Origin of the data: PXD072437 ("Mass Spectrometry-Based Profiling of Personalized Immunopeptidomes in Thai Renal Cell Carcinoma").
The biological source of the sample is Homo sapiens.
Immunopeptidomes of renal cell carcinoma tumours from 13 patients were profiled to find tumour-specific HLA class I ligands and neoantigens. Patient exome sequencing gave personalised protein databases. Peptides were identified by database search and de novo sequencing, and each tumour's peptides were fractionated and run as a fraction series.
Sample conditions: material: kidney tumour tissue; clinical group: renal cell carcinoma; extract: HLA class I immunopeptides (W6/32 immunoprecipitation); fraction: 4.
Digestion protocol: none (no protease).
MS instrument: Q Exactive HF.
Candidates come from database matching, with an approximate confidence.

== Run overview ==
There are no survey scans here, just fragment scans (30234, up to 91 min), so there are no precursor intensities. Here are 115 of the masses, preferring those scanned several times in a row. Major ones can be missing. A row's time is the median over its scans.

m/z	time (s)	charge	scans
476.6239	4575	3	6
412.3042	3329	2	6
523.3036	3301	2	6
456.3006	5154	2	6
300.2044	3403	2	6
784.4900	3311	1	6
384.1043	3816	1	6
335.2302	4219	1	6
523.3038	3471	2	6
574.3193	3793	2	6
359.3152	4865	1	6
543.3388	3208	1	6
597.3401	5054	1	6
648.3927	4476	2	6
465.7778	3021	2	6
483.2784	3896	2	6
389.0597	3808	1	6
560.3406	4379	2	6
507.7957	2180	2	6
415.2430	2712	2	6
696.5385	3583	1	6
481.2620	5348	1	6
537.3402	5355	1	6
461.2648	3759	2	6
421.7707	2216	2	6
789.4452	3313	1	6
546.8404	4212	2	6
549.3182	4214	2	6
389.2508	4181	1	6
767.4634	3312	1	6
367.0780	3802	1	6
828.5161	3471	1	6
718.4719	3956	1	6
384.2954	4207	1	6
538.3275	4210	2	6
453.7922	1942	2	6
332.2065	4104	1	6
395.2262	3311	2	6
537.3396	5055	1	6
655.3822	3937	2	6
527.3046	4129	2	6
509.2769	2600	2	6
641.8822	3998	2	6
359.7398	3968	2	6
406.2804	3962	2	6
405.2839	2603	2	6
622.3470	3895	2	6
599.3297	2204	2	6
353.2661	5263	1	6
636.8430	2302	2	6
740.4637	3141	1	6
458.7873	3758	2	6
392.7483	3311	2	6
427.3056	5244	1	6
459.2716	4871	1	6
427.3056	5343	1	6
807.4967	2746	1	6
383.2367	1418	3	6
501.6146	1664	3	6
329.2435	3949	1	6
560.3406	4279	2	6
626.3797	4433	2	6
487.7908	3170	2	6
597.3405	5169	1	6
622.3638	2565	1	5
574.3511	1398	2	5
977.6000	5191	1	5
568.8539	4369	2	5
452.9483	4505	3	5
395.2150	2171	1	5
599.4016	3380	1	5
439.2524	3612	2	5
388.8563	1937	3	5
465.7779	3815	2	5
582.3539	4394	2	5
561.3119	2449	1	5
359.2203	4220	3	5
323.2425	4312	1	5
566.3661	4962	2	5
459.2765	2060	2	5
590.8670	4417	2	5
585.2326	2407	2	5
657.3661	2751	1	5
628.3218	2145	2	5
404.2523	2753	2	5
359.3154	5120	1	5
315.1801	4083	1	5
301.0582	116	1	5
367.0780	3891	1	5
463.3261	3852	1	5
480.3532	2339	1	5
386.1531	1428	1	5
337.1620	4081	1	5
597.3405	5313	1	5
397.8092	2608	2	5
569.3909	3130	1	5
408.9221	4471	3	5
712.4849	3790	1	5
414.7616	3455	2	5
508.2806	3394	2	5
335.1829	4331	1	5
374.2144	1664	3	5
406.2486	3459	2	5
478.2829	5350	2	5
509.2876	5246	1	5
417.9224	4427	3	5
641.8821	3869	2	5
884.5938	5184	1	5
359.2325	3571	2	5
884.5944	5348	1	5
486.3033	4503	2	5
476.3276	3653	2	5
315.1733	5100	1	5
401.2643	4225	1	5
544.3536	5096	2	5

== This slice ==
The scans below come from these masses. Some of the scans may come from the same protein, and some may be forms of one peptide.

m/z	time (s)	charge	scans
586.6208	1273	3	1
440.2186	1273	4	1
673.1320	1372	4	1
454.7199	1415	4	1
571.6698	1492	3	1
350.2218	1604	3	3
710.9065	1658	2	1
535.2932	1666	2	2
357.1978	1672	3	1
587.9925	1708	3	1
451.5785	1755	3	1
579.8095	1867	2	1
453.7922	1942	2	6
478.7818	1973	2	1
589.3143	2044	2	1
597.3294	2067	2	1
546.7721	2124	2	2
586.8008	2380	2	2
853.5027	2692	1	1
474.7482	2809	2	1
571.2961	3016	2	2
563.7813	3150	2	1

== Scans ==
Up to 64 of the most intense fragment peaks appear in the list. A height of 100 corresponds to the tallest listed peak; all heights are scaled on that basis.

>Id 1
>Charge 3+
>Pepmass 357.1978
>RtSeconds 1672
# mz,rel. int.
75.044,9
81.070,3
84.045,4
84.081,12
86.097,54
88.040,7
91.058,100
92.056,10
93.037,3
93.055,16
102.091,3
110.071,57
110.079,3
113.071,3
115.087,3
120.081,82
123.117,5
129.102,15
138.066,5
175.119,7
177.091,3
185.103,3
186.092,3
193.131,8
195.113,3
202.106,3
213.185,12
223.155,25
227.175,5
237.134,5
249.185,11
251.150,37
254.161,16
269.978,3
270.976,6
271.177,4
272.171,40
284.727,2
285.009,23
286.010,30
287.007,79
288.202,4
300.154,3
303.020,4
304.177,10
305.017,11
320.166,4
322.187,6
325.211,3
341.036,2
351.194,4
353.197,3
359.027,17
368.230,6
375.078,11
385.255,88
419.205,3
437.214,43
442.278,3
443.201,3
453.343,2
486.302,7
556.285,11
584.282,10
ID: HLADFTPRL
Probability: 0.99
From: DnaJ homolog subfamily C member 13 (DNAJC13, O75165)
Peak assignments: 86.097 (imm(L/I)) | 88.040 (imm(D)) | 110.071 (imm(H)) | 120.081 (imm(F)) | 193.131 (y3^2) | 223.155 (a2) | 251.150 (b2) | 254.161 (internal PR) | 271.177 (y2-NH3) | 288.202 (y2) | 300.154 (internal LAD) | 304.177 (b3-H2O) | 322.187 (b3) | 351.194 (parent-H2O^3) | 368.230 (y3-NH3) | 385.255 (y3) | 419.205 (b4-H2O) | 437.214 (b4) | 486.302 (y4) | 556.285 (a5) | 584.282 (b5)

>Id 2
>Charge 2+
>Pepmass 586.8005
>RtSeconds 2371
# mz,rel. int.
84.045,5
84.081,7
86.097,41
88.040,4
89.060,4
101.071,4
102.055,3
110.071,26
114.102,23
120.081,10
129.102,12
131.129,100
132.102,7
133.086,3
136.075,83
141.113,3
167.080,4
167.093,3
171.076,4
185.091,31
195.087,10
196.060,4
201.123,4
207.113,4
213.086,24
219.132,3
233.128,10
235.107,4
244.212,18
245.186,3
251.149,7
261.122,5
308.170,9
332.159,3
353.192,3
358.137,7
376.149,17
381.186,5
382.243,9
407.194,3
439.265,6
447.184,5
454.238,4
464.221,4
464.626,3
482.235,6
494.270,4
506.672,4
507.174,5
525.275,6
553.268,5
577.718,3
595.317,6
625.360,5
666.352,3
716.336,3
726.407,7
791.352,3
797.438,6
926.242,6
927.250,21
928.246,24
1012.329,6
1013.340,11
ID: DPYATSVGHLI
Probability: 0.99
From: TOM1-like protein 1 (TOM1L1, O75674)
Peak assignments: 86.097 (imm(L/I)) | 88.040 (a1) | 110.071 (imm(H)) | 132.102 (y1) | 136.075 (imm(Y)) | 167.093 (internal GH-CO) | 185.091 (a2) | 195.087 (internal GH) | 207.113 (internal YA-CO) | 213.086 (b2) | 233.128 (internal PY-CO) | 235.107 (internal YA) | 245.186 (y2) | 251.149 (internal HL) | 261.122 (internal PY) | 308.170 (internal GHL) | 332.159 (internal PYA) | 358.137 (b3-H2O) | 376.149 (b3) | 381.186 (internal SVGH) | 382.243 (y3) | 439.265 (y4) | 447.184 (b4) | 625.360 (y6) | 726.407 (y7) | 791.352 (b8) | 797.438 (y8)

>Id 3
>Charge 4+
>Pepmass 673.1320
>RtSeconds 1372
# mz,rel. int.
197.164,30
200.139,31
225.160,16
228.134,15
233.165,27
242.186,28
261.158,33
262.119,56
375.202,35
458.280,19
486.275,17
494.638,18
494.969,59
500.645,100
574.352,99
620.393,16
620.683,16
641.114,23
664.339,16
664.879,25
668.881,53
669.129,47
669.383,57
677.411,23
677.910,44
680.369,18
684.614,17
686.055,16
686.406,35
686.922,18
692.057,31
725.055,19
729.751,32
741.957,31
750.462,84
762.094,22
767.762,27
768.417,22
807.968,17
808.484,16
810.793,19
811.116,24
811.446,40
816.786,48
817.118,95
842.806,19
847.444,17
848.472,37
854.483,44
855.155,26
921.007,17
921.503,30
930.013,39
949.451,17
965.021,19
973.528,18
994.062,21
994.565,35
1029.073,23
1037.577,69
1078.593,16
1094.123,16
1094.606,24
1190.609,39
ID: KLFNLSKEDDVRQYVVRKPLNK
Probability: 0.99
From: Small ribosomal subunit protein eS6 (RPS6, P62753)
Peak assignments: 200.139 (internal NL-CO) | 225.160 (b2-NH3) | 228.134 (internal NL) | 242.186 (b2) | 261.158 (y2) | 262.119 (internal FN) | 375.202 (internal LFN) | 486.275 (b4-NH3) | 500.645 (y12^3) | 641.114 (y21^4) | 668.881 (parent-NH3^4) | 669.129 (parent-NH3^4 isotope) | 669.383 (parent-NH3^4 2nd isotope) | 692.057 (y17^3) | 729.751 (y18^3) | 741.957 (y12-NH3^2) | 750.462 (y12^2) | 767.762 (y19^3) | 807.968 (y13^2) | 816.786 (y20^3) | 817.118 (y20^3 isotope) | 848.472 (b21^3) | 854.483 (y21^3) | 921.007 (y15-H2O^2) | 921.503 (y15-NH3^2) | 930.013 (y15^2) | 994.062 (y16^2) | 994.565 (y16^2 isotope) | 1029.073 (y17-NH3^2) | 1037.577 (y17^2) | 1094.123 (y18^2) | 1190.609 (b10)

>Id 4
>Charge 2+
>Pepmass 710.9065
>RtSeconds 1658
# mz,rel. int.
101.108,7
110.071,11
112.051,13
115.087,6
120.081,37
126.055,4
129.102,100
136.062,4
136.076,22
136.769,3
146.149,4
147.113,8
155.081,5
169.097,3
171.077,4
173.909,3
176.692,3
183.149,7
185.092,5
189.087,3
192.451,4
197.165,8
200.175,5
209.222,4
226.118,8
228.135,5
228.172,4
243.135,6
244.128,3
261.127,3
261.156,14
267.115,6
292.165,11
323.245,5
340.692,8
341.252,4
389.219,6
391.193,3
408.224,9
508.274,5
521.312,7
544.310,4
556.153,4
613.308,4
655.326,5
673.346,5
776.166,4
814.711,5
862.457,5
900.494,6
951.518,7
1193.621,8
ID: KVLETTVEIFNK
Probability: 0.99
From: Vacuolar protein sorting-associated protein 35 (VPS35, Q96QK1)
Peak assignments: 101.108 (a1) | 120.081 (imm(F)) | 129.102 (y1-H2O) | 147.113 (y1) | 200.175 (a2) | 228.172 (b2) | 244.128 (y2-NH3) | 261.156 (y2) | 323.245 (b3-H2O) | 341.252 (b3) | 391.193 (y3-NH3) | 408.224 (y3) | 521.312 (y4) | 900.494 (b8) | 951.518 (y8) | 1193.621 (y10)

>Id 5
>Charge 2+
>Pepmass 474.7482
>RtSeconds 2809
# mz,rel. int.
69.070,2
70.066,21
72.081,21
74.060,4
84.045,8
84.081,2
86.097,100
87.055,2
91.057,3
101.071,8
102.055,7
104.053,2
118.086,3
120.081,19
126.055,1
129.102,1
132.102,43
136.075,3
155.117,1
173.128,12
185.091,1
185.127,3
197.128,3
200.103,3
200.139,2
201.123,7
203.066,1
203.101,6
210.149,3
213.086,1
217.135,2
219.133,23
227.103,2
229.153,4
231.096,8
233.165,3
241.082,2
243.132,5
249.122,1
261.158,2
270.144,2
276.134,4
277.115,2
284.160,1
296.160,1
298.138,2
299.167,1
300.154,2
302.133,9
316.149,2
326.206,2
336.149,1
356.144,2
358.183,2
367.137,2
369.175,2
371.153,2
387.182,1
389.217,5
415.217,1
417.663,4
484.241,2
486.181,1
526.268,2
ID: TEALDSISL
Probability: 0.95
From: WD repeat-containing protein 81 (WDR81, Q562E7)
Peak assignments: 74.060 (a1) | 84.045 (imm(E-H2O)) | 86.097 (imm(L/I)) | 102.055 (imm(E)) | 132.102 (y1) | 185.127 (internal AL) | 201.123 (y2-H2O) | 203.066 (internal DS) | 203.101 (a2) | 213.086 (b2-H2O) | 219.133 (y2) | 231.096 (b2) | 298.138 (internal LDS-H2O) | 300.154 (internal ALD) | 302.133 (b3) | 316.149 (internal LDS) | 415.217 (b4)

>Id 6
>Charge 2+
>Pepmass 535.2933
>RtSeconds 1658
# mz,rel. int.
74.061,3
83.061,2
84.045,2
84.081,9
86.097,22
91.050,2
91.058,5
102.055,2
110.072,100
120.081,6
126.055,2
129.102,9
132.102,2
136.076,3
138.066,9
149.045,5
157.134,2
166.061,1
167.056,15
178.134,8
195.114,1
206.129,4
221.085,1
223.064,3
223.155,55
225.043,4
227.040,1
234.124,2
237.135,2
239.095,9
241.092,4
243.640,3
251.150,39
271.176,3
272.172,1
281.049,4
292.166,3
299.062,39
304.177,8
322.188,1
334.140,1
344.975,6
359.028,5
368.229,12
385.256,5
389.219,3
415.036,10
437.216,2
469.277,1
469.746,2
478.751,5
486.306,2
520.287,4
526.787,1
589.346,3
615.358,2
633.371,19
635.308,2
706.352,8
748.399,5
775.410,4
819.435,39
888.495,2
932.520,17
Same neutral mass as scan 1, in a different charge state and at about the same time. The peaks in common include that scan's b2, b3, b4, y3 and y4.
ID: HLADFTPRL
Probability: 0.99
From: DnaJ homolog subfamily C member 13 (DNAJC13, O75165)
Peak assignments: 74.061 (imm(T)) | 86.097 (imm(L/I)) | 110.072 (imm(H)) | 120.081 (imm(F)) | 132.102 (y1) | 223.155 (a2) | 251.150 (b2) | 271.176 (y2-NH3) | 304.177 (b3-H2O) | 322.188 (b3) | 334.140 (internal ADF) | 368.229 (y3-NH3) | 385.256 (y3) | 437.216 (b4) | 469.277 (y4-NH3) | 469.746 (b8^2) | 486.306 (y4) | 526.787 (parent-NH3^2) | 615.358 (y5-H2O) | 633.371 (y5) | 748.399 (y6) | 819.435 (y7) | 932.520 (y8)

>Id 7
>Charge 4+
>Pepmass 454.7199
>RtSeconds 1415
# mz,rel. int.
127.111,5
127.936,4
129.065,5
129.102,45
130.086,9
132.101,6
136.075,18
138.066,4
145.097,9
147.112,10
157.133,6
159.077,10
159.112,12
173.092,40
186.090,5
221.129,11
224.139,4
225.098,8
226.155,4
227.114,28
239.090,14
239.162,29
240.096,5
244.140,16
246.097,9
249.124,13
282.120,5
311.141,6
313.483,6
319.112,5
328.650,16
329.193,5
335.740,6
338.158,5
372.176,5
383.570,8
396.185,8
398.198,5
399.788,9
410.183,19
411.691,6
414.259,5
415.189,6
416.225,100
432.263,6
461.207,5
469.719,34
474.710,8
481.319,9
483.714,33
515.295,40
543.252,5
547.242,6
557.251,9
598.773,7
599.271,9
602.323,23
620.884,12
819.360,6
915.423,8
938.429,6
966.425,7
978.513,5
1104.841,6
ID: GSHSMRYFFTSVSRPG
Probability: 0.99
From: HLA class I histocompatibility antigen, A alpha chain (HLA-A, P04439)
Peak assignments: 136.075 (imm(Y)) | 173.092 (y2) | 221.129 (internal FT-CO) | 225.098 (internal SH) | 244.140 (internal SR) | 249.124 (internal FT) | 282.120 (b3) | 311.141 (internal YF) | 328.650 (b6^2) | 329.193 (y3) | 410.183 (b7^2) | 416.225 (y4) | 474.710 (b8-H2O^2) | 483.714 (b8^2) | 515.295 (y5) | 557.251 (b9^2) | 598.773 (b10-H2O^2) | 599.271 (b10-H2O^2 isotope) | 602.323 (y6) | 819.360 (b7) | 938.429 (a8) | 966.425 (b8)

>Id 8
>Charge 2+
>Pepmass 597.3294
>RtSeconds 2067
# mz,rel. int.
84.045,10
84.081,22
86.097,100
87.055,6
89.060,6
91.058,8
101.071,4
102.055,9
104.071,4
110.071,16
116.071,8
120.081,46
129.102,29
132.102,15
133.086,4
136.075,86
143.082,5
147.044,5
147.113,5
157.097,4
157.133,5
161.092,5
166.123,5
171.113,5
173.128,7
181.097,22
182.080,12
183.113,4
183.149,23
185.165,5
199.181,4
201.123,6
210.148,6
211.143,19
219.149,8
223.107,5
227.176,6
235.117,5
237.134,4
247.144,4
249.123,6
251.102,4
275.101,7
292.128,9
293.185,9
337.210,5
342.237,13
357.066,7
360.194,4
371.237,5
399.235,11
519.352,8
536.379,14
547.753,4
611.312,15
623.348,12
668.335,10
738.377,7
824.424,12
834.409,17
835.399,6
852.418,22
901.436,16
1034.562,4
ID: RELPDGPSPLL
Probability: 0.99
From: Cdc42 effector protein 2 (CDC42EP2, O14613)
Peak assignments: 84.045 (imm(E-H2O)) | 86.097 (imm(L/I)) | 102.055 (imm(E)) | 132.102 (y1) | 227.176 (y2-H2O) | 342.237 (y3) | 371.237 (a3) | 399.235 (b3) | 611.312 (b5) | 668.335 (b6) | 824.424 (a8) | 834.409 (b8-H2O) | 835.399 (b8-NH3) | 852.418 (b8)

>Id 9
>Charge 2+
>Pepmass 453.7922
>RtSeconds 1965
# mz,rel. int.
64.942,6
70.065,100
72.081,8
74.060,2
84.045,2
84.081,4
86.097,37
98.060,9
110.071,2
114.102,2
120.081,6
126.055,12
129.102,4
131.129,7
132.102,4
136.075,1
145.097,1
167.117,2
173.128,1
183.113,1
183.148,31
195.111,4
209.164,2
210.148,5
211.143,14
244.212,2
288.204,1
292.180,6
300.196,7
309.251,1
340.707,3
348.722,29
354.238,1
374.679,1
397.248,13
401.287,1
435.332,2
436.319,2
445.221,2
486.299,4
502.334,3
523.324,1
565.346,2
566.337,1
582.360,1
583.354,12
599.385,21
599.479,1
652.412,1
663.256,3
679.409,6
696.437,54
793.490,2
ID: LPPPTLRI
Probability: 0.99
From: Peroxisomal biogenesis factor 39 (PEX39, Q5I0X4)
Peak assignments: 70.065 (imm(P)) | 74.060 (imm(T)) | 86.097 (imm(L/I)) | 132.102 (y1) | 167.117 (internal PP-CO) | 183.148 (a2) | 195.111 (internal PP) | 211.143 (b2) | 288.204 (y2) | 300.196 (y5^2) | 348.722 (y6^2) | 397.248 (y7^2) | 401.287 (y3) | 502.334 (y4) | 565.346 (internal PPTLR) | 582.360 (y5-NH3) | 599.385 (y5) | 679.409 (y6-NH3) | 696.437 (y6) | 793.490 (y7)

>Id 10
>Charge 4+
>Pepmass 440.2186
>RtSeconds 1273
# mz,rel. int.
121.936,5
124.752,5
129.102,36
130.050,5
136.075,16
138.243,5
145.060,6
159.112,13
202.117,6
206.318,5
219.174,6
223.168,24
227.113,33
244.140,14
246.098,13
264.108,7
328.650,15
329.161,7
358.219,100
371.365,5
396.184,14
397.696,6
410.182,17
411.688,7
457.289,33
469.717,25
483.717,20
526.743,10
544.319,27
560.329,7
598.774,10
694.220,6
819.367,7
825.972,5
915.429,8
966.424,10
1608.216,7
Against scan 7, this peptide measures about 58.01 Da lighter. The peaks in common include that scan's b6^2, b7^2, b8 and b8^2. Moved by the same mass: that scan's y4 to 358.219 (y3 here), y5 to 457.289 (y4 here), y6 to 544.319 (y5 here).
ID: GSHSMRYFFTSVSRP-[Amidated]
Probability: 0.99
From: HLA class I histocompatibility antigen, A alpha chain (HLA-A, P04439)
Peak assignments: 136.075 (imm(Y)) | 145.060 (b2) | 244.140 (internal SR) | 264.108 (b3-H2O) | 328.650 (b6^2) | 358.219 (y3) | 410.182 (b7^2) | 457.289 (y4) | 483.717 (b8^2) | 544.319 (y5) | 598.774 (b10-H2O^2) | 966.424 (b8)

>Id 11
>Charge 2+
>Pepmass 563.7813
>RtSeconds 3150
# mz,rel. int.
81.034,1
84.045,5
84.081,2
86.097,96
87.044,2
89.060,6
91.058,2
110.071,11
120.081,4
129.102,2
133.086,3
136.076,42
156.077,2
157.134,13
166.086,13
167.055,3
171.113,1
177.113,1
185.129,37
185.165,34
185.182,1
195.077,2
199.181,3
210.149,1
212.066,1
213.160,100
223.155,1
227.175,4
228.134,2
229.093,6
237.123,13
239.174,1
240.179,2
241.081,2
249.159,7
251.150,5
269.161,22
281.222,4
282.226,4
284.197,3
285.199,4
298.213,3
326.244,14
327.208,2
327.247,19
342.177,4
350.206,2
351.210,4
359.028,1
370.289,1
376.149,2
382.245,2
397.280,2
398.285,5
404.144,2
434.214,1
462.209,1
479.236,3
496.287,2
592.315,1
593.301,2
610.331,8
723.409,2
ID: [Gln->pyro-Glu]-QEYINNIHL
Probability: 0.99
From: E3 ubiquitin-protein ligase XIAP (XIAP, P98170)
Peak assignments: 84.045 (a1) | 86.097 (imm(L/I)) | 110.071 (imm(H)) | 136.076 (imm(Y)) | 241.081 (b2) | 251.150 (y2-H2O) | 269.161 (y2) | 342.177 (internal INN) | 376.149 (a3) | 382.245 (y3) | 404.144 (b3) | 479.236 (internal NNIH) | 496.287 (y4) | 593.301 (y5-NH3) | 610.331 (y5) | 723.409 (y6)

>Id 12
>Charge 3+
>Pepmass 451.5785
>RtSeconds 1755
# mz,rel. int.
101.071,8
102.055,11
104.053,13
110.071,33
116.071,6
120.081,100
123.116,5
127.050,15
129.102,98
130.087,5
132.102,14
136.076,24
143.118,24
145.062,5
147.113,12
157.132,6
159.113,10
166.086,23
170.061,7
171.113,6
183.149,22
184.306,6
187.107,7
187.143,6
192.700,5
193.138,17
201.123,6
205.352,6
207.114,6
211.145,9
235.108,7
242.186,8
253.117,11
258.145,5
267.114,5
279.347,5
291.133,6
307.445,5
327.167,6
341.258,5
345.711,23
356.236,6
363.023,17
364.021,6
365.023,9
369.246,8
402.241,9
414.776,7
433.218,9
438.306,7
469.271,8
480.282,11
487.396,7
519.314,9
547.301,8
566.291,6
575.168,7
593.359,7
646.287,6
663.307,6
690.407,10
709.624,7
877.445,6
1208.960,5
ID: KEFSGNPIKVSF
Probability: 0.99
From: RNA-binding protein FUS (FUS, P35637)
Peak assignments: 102.055 (imm(E)) | 120.081 (imm(F)) | 166.086 (y1) | 235.108 (y2-H2O) | 253.117 (y2) | 258.145 (b2) | 345.711 (y6^2) | 438.306 (internal PIKV) | 480.282 (y4) | 593.359 (y5) | 646.287 (b6-NH3) | 663.307 (b6) | 690.407 (y6)

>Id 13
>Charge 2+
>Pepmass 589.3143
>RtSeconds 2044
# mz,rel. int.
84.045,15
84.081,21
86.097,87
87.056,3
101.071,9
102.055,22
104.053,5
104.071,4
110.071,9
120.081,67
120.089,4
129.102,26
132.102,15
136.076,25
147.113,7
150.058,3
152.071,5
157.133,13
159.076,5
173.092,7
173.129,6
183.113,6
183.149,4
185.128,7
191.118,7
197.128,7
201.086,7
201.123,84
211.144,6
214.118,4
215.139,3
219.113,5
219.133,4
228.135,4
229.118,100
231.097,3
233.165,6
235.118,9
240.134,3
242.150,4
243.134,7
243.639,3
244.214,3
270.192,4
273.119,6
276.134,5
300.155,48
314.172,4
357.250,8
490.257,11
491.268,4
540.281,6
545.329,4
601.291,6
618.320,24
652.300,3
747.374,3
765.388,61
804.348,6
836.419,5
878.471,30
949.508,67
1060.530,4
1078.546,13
ID: VEALFQRDSL
Probability: 0.99
From: Nuclear pore complex protein Nup107 (NUP107, P57740)
Peak assignments: 84.045 (imm(E-H2O)) | 86.097 (imm(L/I)) | 101.071 (imm(Q)) | 102.055 (imm(E)) | 120.081 (imm(F)) | 132.102 (y1) | 157.133 (internal AL-CO) | 173.092 (internal EA-CO) | 185.128 (internal AL) | 201.086 (internal EA) | 201.123 (a2) | 219.133 (y2) | 229.118 (b2) | 276.134 (internal FQ) | 300.155 (b3) | 314.172 (internal EAL) | 490.257 (y4) | 601.291 (y5-NH3) | 618.320 (y5) | 747.374 (y6-H2O) | 765.388 (y6) | 878.471 (y7) | 949.508 (y8) | 1078.546 (y9)

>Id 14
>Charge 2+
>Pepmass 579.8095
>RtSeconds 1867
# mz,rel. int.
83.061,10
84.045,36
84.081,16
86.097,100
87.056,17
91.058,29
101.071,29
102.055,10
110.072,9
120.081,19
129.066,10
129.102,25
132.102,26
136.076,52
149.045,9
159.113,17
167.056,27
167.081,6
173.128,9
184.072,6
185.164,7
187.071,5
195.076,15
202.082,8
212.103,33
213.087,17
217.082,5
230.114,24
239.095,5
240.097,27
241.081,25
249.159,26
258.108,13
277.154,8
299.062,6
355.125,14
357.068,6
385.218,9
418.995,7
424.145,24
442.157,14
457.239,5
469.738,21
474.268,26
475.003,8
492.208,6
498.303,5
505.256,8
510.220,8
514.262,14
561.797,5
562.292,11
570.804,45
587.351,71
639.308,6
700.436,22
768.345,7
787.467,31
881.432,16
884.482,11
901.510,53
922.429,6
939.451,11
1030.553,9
ID: QENSILRDAL
Probability: 0.99
From: Ribosome-binding protein 1 (RRBP1, Q9P2E9)
Peak assignments: 84.045 (imm(E-H2O)) | 86.097 (imm(L/I)) | 87.056 (imm(N)) | 101.071 (a1) | 102.055 (imm(E)) | 132.102 (y1) | 184.072 (internal NS-H2O) | 187.071 (internal DA) | 202.082 (internal NS) | 230.114 (a2) | 240.097 (b2-H2O) | 241.081 (b2-NH3) | 258.108 (b2) | 355.125 (b3-NH3) | 385.218 (internal LRD) | 442.157 (b4-NH3) | 457.239 (y4-NH3) | 469.738 (b8-H2O^2) | 474.268 (y4) | 498.303 (internal ILRD) | 505.256 (b9-H2O^2) | 514.262 (b9^2) | 570.804 (parent-H2O^2) | 587.351 (y5) | 700.436 (y6) | 787.467 (y7) | 884.482 (y8-NH3) | 901.510 (y8) | 939.451 (b8-NH3) | 1030.553 (y9)

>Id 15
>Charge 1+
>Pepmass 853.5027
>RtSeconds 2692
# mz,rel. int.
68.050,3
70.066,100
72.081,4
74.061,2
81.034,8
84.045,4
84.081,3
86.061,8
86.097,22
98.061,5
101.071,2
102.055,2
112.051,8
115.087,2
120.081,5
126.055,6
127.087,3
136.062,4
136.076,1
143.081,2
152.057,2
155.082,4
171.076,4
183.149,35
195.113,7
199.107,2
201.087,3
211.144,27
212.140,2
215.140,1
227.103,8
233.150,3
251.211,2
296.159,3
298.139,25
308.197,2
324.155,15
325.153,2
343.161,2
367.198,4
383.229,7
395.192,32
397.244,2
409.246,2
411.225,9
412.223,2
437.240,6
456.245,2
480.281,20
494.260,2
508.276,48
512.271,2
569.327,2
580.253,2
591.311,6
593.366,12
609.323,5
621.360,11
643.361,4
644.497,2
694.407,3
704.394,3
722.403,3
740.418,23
ID: LPPEAITI
Probability: 0.99
From: Meiotic recombination protein REC8 homolog (REC8, O95072)
Peak assignments: 70.066 (imm(P)) | 74.061 (imm(T)) | 84.045 (imm(E-H2O)) | 86.097 (imm(L/I)) | 102.055 (imm(E)) | 183.149 (a2) | 195.113 (internal PP) | 199.107 (internal PE-CO) | 201.087 (internal EA) | 211.144 (b2) | 215.140 (y2-H2O) | 227.103 (internal PE) | 233.150 (y2) | 298.139 (internal PEA) | 308.197 (b3) | 324.155 (internal PPE) | 395.192 (internal PPEA) | 409.246 (a4) | 411.225 (internal PEAI) | 437.240 (b4) | 480.281 (a5) | 508.276 (b5) | 512.271 (internal PEAIT) | 593.366 (a6) | 609.323 (internal PPEAIT) | 621.360 (b6) | 643.361 (y6) | 704.394 (b7-H2O) | 722.403 (b7) | 740.418 (y7)

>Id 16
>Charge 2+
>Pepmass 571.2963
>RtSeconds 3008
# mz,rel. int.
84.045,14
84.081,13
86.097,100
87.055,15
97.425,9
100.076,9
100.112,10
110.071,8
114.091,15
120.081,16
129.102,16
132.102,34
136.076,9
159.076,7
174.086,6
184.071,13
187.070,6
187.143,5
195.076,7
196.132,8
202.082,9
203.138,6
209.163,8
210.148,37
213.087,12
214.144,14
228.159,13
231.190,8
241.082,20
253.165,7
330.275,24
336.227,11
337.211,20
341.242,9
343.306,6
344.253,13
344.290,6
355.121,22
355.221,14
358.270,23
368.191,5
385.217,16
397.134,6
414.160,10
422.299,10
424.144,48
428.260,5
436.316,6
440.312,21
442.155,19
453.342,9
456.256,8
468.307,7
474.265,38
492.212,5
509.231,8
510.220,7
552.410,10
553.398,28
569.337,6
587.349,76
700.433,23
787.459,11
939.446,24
Compared with scan 14, the neutral mass is about 17.03 Da lighter. Shared peaks include that scan's y1, y4, y5, y6 and y7. Moved by the same mass: scan 14's b2 to 241.082.
ID: [Gln->pyro-Glu]-QENSILRDAL
Probability: 0.99
From: Ribosome-binding protein 1 (RRBP1, Q9P2E9)
Peak assignments: 84.045 (a1) | 86.097 (imm(L/I)) | 87.055 (imm(N)) | 114.091 (y1-H2O) | 132.102 (y1) | 159.076 (internal DA-CO) | 174.086 (internal NS-CO) | 184.071 (internal NS-H2O) | 187.070 (internal DA) | 202.082 (internal NS) | 203.138 (y2) | 213.087 (a2) | 241.082 (b2) | 355.121 (b3) | 385.217 (internal LRD) | 414.160 (a4) | 424.144 (b4-H2O) | 442.155 (b4) | 456.256 (y4-H2O) | 474.265 (y4) | 569.337 (y5-H2O) | 587.349 (y5) | 700.433 (y6) | 787.459 (y7) | 939.446 (b8)

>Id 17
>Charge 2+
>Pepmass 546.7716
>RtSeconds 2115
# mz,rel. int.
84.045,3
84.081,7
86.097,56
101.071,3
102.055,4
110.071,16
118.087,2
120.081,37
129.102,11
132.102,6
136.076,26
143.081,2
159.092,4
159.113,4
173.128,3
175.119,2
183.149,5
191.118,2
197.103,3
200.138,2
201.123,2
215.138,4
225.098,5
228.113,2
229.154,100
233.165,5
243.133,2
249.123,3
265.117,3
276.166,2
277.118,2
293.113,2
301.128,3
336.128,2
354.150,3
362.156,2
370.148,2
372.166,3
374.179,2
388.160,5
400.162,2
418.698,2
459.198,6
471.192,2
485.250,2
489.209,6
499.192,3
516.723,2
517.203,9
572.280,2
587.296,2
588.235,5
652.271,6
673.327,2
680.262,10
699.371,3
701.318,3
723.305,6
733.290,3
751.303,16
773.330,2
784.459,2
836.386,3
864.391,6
ID: YESHYALPL
Probability: 0.99
From: Small ribosomal subunit protein eS8 (RPS8, P62241)
Peak assignments: 84.045 (imm(E-H2O)) | 86.097 (imm(L/I)) | 102.055 (imm(E)) | 110.071 (imm(H)) | 132.102 (y1) | 136.076 (imm(Y)) | 197.103 (internal SH-CO) | 225.098 (internal SH) | 229.154 (y2) | 265.117 (a2) | 293.113 (b2) | 301.128 (internal HY) | 370.148 (internal SHY-H2O) | 372.166 (internal HYA) | 388.160 (internal SHY) | 459.198 (internal SHYA) | 485.250 (internal HYAL) | 489.209 (a4) | 499.192 (b4-H2O) | 517.203 (b4) | 652.271 (a5) | 680.262 (b5) | 723.305 (a6) | 733.290 (b6-H2O) | 751.303 (b6) | 864.391 (b7)

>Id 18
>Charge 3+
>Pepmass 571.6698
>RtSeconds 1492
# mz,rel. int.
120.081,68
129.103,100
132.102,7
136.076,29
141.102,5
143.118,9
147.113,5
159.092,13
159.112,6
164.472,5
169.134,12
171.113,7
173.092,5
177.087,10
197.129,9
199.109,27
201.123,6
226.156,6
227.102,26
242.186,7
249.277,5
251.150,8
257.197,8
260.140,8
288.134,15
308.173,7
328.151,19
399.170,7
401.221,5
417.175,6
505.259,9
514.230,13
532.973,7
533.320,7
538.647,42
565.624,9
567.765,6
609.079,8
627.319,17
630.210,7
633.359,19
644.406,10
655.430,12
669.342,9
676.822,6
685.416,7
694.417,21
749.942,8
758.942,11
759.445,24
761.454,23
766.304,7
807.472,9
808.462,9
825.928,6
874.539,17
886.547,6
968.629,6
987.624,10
ID: VPETWIILKKKAETG
Probability: 0.99
From: Vascular cell adhesion protein 1 (VCAM1, P19320)
Peak assignments: 159.092 (imm(W)) | 169.134 (a2) | 177.087 (y2) | 197.129 (b2) | 308.173 (y6-H2O^2) | 328.151 (internal PET) | 399.170 (internal ETW-H2O) | 401.221 (internal TWI) | 417.175 (internal ETW) | 505.259 (y5) | 514.230 (internal PETW) | 538.647 (y14^3) | 627.319 (internal PETWI) | 633.359 (y6) | 685.416 (y12-H2O^2) | 694.417 (y12^2) | 749.942 (y13-H2O^2) | 758.942 (y13^2) | 761.454 (y7) | 807.472 (y14^2) | 874.539 (y8) | 987.624 (y9)

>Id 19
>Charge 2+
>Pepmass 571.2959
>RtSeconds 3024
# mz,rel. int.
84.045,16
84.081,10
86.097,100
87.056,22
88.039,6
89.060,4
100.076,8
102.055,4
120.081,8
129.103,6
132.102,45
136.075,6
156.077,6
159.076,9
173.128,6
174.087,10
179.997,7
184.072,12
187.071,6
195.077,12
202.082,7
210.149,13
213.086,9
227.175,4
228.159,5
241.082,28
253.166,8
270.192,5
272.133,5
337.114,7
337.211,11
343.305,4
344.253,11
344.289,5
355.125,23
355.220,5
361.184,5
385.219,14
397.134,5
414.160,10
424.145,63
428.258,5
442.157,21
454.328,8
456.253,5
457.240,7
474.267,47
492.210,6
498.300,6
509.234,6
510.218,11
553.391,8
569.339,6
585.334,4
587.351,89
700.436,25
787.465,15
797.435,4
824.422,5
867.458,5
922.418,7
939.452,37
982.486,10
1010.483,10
Same precursor as scan 16 and at about the same time. The peaks in common include that scan's b3, b4, b8, y1, y4, y5, y6 and y7.
ID: [Gln->pyro-Glu]-QENSILRDAL
Probability: 0.99
From: Ribosome-binding protein 1 (RRBP1, Q9P2E9)
Peak assignments: 84.045 (a1) | 86.097 (imm(L/I)) | 87.056 (imm(N)) | 88.039 (imm(D)) | 102.055 (imm(E)) | 132.102 (y1) | 159.076 (internal DA-CO) | 174.087 (internal NS-CO) | 184.072 (internal NS-H2O) | 187.071 (internal DA) | 202.082 (internal NS) | 213.086 (a2) | 227.175 (internal IL) | 241.082 (b2) | 270.192 (internal LR) | 272.133 (internal RD) | 337.114 (b3-H2O) | 355.125 (b3) | 385.219 (internal LRD) | 414.160 (a4) | 424.145 (b4-H2O) | 442.157 (b4) | 456.253 (y4-H2O) | 457.240 (y4-NH3) | 474.267 (y4) | 498.300 (internal ILRD) | 569.339 (y5-H2O) | 587.351 (y5) | 700.436 (y6) | 787.465 (y7) | 824.422 (b7) | 922.418 (b8-NH3) | 939.452 (b8) | 1010.483 (b9)

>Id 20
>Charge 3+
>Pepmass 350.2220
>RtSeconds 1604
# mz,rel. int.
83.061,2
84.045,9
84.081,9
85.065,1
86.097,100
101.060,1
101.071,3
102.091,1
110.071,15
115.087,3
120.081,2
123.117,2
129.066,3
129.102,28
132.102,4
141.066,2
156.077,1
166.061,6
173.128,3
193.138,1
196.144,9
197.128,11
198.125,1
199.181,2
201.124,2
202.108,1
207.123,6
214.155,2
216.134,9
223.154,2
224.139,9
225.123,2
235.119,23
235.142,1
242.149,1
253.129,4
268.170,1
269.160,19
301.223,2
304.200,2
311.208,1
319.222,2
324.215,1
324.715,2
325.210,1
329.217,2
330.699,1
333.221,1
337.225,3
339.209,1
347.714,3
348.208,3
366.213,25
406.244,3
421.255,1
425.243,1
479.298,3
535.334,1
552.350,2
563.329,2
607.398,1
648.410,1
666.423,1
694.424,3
ID: QLISKIPHI
Probability: 0.99
From: Eukaryotic translation initiation factor 5 (EIF5, P55010)
Peak assignments: 84.045 (imm(Q-NH3)) | 84.081 (imm(K-NH3)) | 86.097 (imm(L/I)) | 101.071 (a1) | 110.071 (imm(H)) | 132.102 (y1) | 173.128 (internal IS-CO) | 198.125 (internal SK-H2O) | 201.124 (internal IS) | 207.123 (internal PH-CO) | 214.155 (a2) | 216.134 (internal SK) | 224.139 (b2-H2O) | 225.123 (b2-NH3) | 235.119 (internal PH) | 242.149 (b2) | 269.160 (y2) | 304.200 (y5^2) | 311.208 (internal ISK-H2O) | 329.217 (internal ISK) | 333.221 (b6-H2O^2) | 337.225 (b3-H2O) | 347.714 (y6^2) | 366.213 (y3) | 425.243 (b4-NH3) | 479.298 (y4) | 552.350 (b5-H2O) | 666.423 (b6-NH3) | 694.424 (y6)

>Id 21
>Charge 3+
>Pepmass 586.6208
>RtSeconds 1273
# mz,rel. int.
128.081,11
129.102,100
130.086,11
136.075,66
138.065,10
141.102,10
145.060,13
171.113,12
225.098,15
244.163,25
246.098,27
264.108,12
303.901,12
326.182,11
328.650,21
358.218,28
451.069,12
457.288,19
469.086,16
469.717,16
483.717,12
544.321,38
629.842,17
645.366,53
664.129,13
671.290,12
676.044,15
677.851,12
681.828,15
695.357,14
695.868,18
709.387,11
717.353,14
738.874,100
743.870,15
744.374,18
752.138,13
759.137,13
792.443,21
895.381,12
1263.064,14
Same neutral mass as scan 10, at another charge and at about the same time. Shared peaks include that scan's b2, b6^2, b8^2, y3, y4 and y5.
ID: GSHSMRYFFTSVSRP-[Amidated]
Probability: 0.99
From: HLA class I histocompatibility antigen, A alpha chain (HLA-A, P04439)
Peak assignments: 136.075 (imm(Y)) | 145.060 (b2) | 225.098 (internal SH) | 264.108 (b3-H2O) | 328.650 (b6^2) | 358.218 (y3) | 457.288 (y4) | 483.717 (b8^2) | 544.321 (y5) | 629.842 (y10^2) | 645.366 (y6) | 695.357 (y11^2) | 738.874 (y12^2) | 792.443 (y7)

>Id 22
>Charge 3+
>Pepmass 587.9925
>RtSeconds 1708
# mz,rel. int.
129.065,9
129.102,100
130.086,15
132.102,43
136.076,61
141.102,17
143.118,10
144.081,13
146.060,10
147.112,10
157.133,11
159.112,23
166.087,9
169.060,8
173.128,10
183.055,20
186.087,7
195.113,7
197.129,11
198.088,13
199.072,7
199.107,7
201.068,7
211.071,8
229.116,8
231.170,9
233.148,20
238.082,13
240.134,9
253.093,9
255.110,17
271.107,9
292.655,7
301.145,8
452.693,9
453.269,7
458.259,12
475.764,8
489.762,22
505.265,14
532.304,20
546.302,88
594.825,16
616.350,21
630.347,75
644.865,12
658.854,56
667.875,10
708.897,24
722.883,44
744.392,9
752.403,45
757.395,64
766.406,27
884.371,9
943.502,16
ID: SRSRNITYLPAGQSVL
Probability: 0.99
From: Prohibitin 1 (PHB1, P35232)
Peak assignments: 129.065 (internal AG) | 132.102 (y1) | 136.076 (imm(Y)) | 186.087 (internal GQ) | 231.170 (y2) | 489.762 (b8^2) | 546.302 (b9^2) | 594.825 (b10^2) | 630.347 (b11^2) | 658.854 (b12^2) | 722.883 (b13^2) | 757.395 (b14-H2O^2) | 766.406 (b14^2)

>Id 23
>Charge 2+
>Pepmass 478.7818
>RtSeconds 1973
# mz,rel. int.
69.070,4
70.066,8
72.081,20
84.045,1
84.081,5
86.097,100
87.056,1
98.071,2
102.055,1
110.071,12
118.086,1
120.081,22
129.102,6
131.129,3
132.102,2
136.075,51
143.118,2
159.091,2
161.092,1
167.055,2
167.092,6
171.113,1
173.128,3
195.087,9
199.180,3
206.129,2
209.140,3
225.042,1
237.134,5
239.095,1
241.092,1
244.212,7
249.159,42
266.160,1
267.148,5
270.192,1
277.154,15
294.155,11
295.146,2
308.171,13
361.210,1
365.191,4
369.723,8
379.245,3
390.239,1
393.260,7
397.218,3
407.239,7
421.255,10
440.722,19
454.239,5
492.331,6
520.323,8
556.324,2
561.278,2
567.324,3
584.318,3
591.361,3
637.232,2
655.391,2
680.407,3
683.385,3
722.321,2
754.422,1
ID: IYLIGHVAA
Probability: 0.90
From: F-box only protein 8 (FBXO8, Q9NRD0)
Peak assignments: 72.081 (imm(V)) | 86.097 (imm(L/I)) | 110.071 (imm(H)) | 136.075 (imm(Y)) | 143.118 (internal IG-CO) | 161.092 (y2) | 167.092 (internal GH-CO) | 171.113 (internal IG) | 195.087 (internal GH) | 209.140 (internal HV-CO) | 237.134 (internal HV) | 249.159 (a2) | 277.154 (b2) | 294.155 (internal GHV) | 308.171 (internal IGH) | 365.191 (internal GHVA) | 390.239 (b3) | 397.218 (y4) | 407.239 (internal IGHV) | 421.255 (internal LIGH) | 454.239 (y5) | 567.324 (y6) | 680.407 (y7)

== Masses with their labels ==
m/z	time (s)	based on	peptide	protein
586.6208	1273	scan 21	GSHSMRYFFTSVSRP-[Amidated]	HLA-A
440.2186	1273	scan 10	GSHSMRYFFTSVSRP-[Amidated]	HLA-A
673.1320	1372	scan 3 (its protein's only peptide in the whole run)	KLFNLSKEDDVRQYVVRKPLNK	RPS6 (rests on one peptide)
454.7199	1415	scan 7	GSHSMRYFFTSVSRPG	HLA-A
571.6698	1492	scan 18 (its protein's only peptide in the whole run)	VPETWIILKKKAETG	VCAM1 (rests on one peptide)
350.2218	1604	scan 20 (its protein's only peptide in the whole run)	QLISKIPHI	EIF5 (rests on one peptide)
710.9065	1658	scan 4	KVLETTVEIFNK	VPS35
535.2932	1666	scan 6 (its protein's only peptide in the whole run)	HLADFTPRL	DNAJC13 (rests on one peptide)
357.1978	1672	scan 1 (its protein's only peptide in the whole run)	HLADFTPRL	DNAJC13 (rests on one peptide)
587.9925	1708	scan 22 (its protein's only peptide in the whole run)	SRSRNITYLPAGQSVL	PHB1 (rests on one peptide)
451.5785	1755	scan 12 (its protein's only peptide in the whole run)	KEFSGNPIKVSF	FUS (rests on one peptide)
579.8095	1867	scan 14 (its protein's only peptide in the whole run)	QENSILRDAL	RRBP1 (rests on one peptide)
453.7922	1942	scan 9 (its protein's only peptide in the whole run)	LPPPTLRI	PEX39 (rests on one peptide)
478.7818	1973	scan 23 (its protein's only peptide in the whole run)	IYLIGHVAA	FBXO8 (rests on one peptide)
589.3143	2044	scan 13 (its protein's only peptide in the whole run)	VEALFQRDSL	NUP107 (rests on one peptide)
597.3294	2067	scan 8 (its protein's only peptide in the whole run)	RELPDGPSPLL	CDC42EP2 (rests on one peptide)
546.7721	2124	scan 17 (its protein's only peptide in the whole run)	YESHYALPL	RPS8 (rests on one peptide)
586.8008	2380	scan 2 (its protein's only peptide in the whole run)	DPYATSVGHLI	TOM1L1 (rests on one peptide)
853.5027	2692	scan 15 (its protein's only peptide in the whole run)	LPPEAITI	REC8 (rests on one peptide)
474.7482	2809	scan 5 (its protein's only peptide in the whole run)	TEALDSISL	WDR81 (rests on one peptide)
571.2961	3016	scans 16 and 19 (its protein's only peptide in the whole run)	[Gln->pyro-Glu]-QENSILRDAL	RRBP1 (rests on one peptide)
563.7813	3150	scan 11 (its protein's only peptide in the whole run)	[Gln->pyro-Glu]-QEYINNIHL	XIAP (rests on one peptide)

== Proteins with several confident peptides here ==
- Scans 7, 10 and 21: 2 peptides of HLA class I histocompatibility antigen, A alpha chain (HLA-A, P04439). These scans cover residues 25-40 of its 365 residues.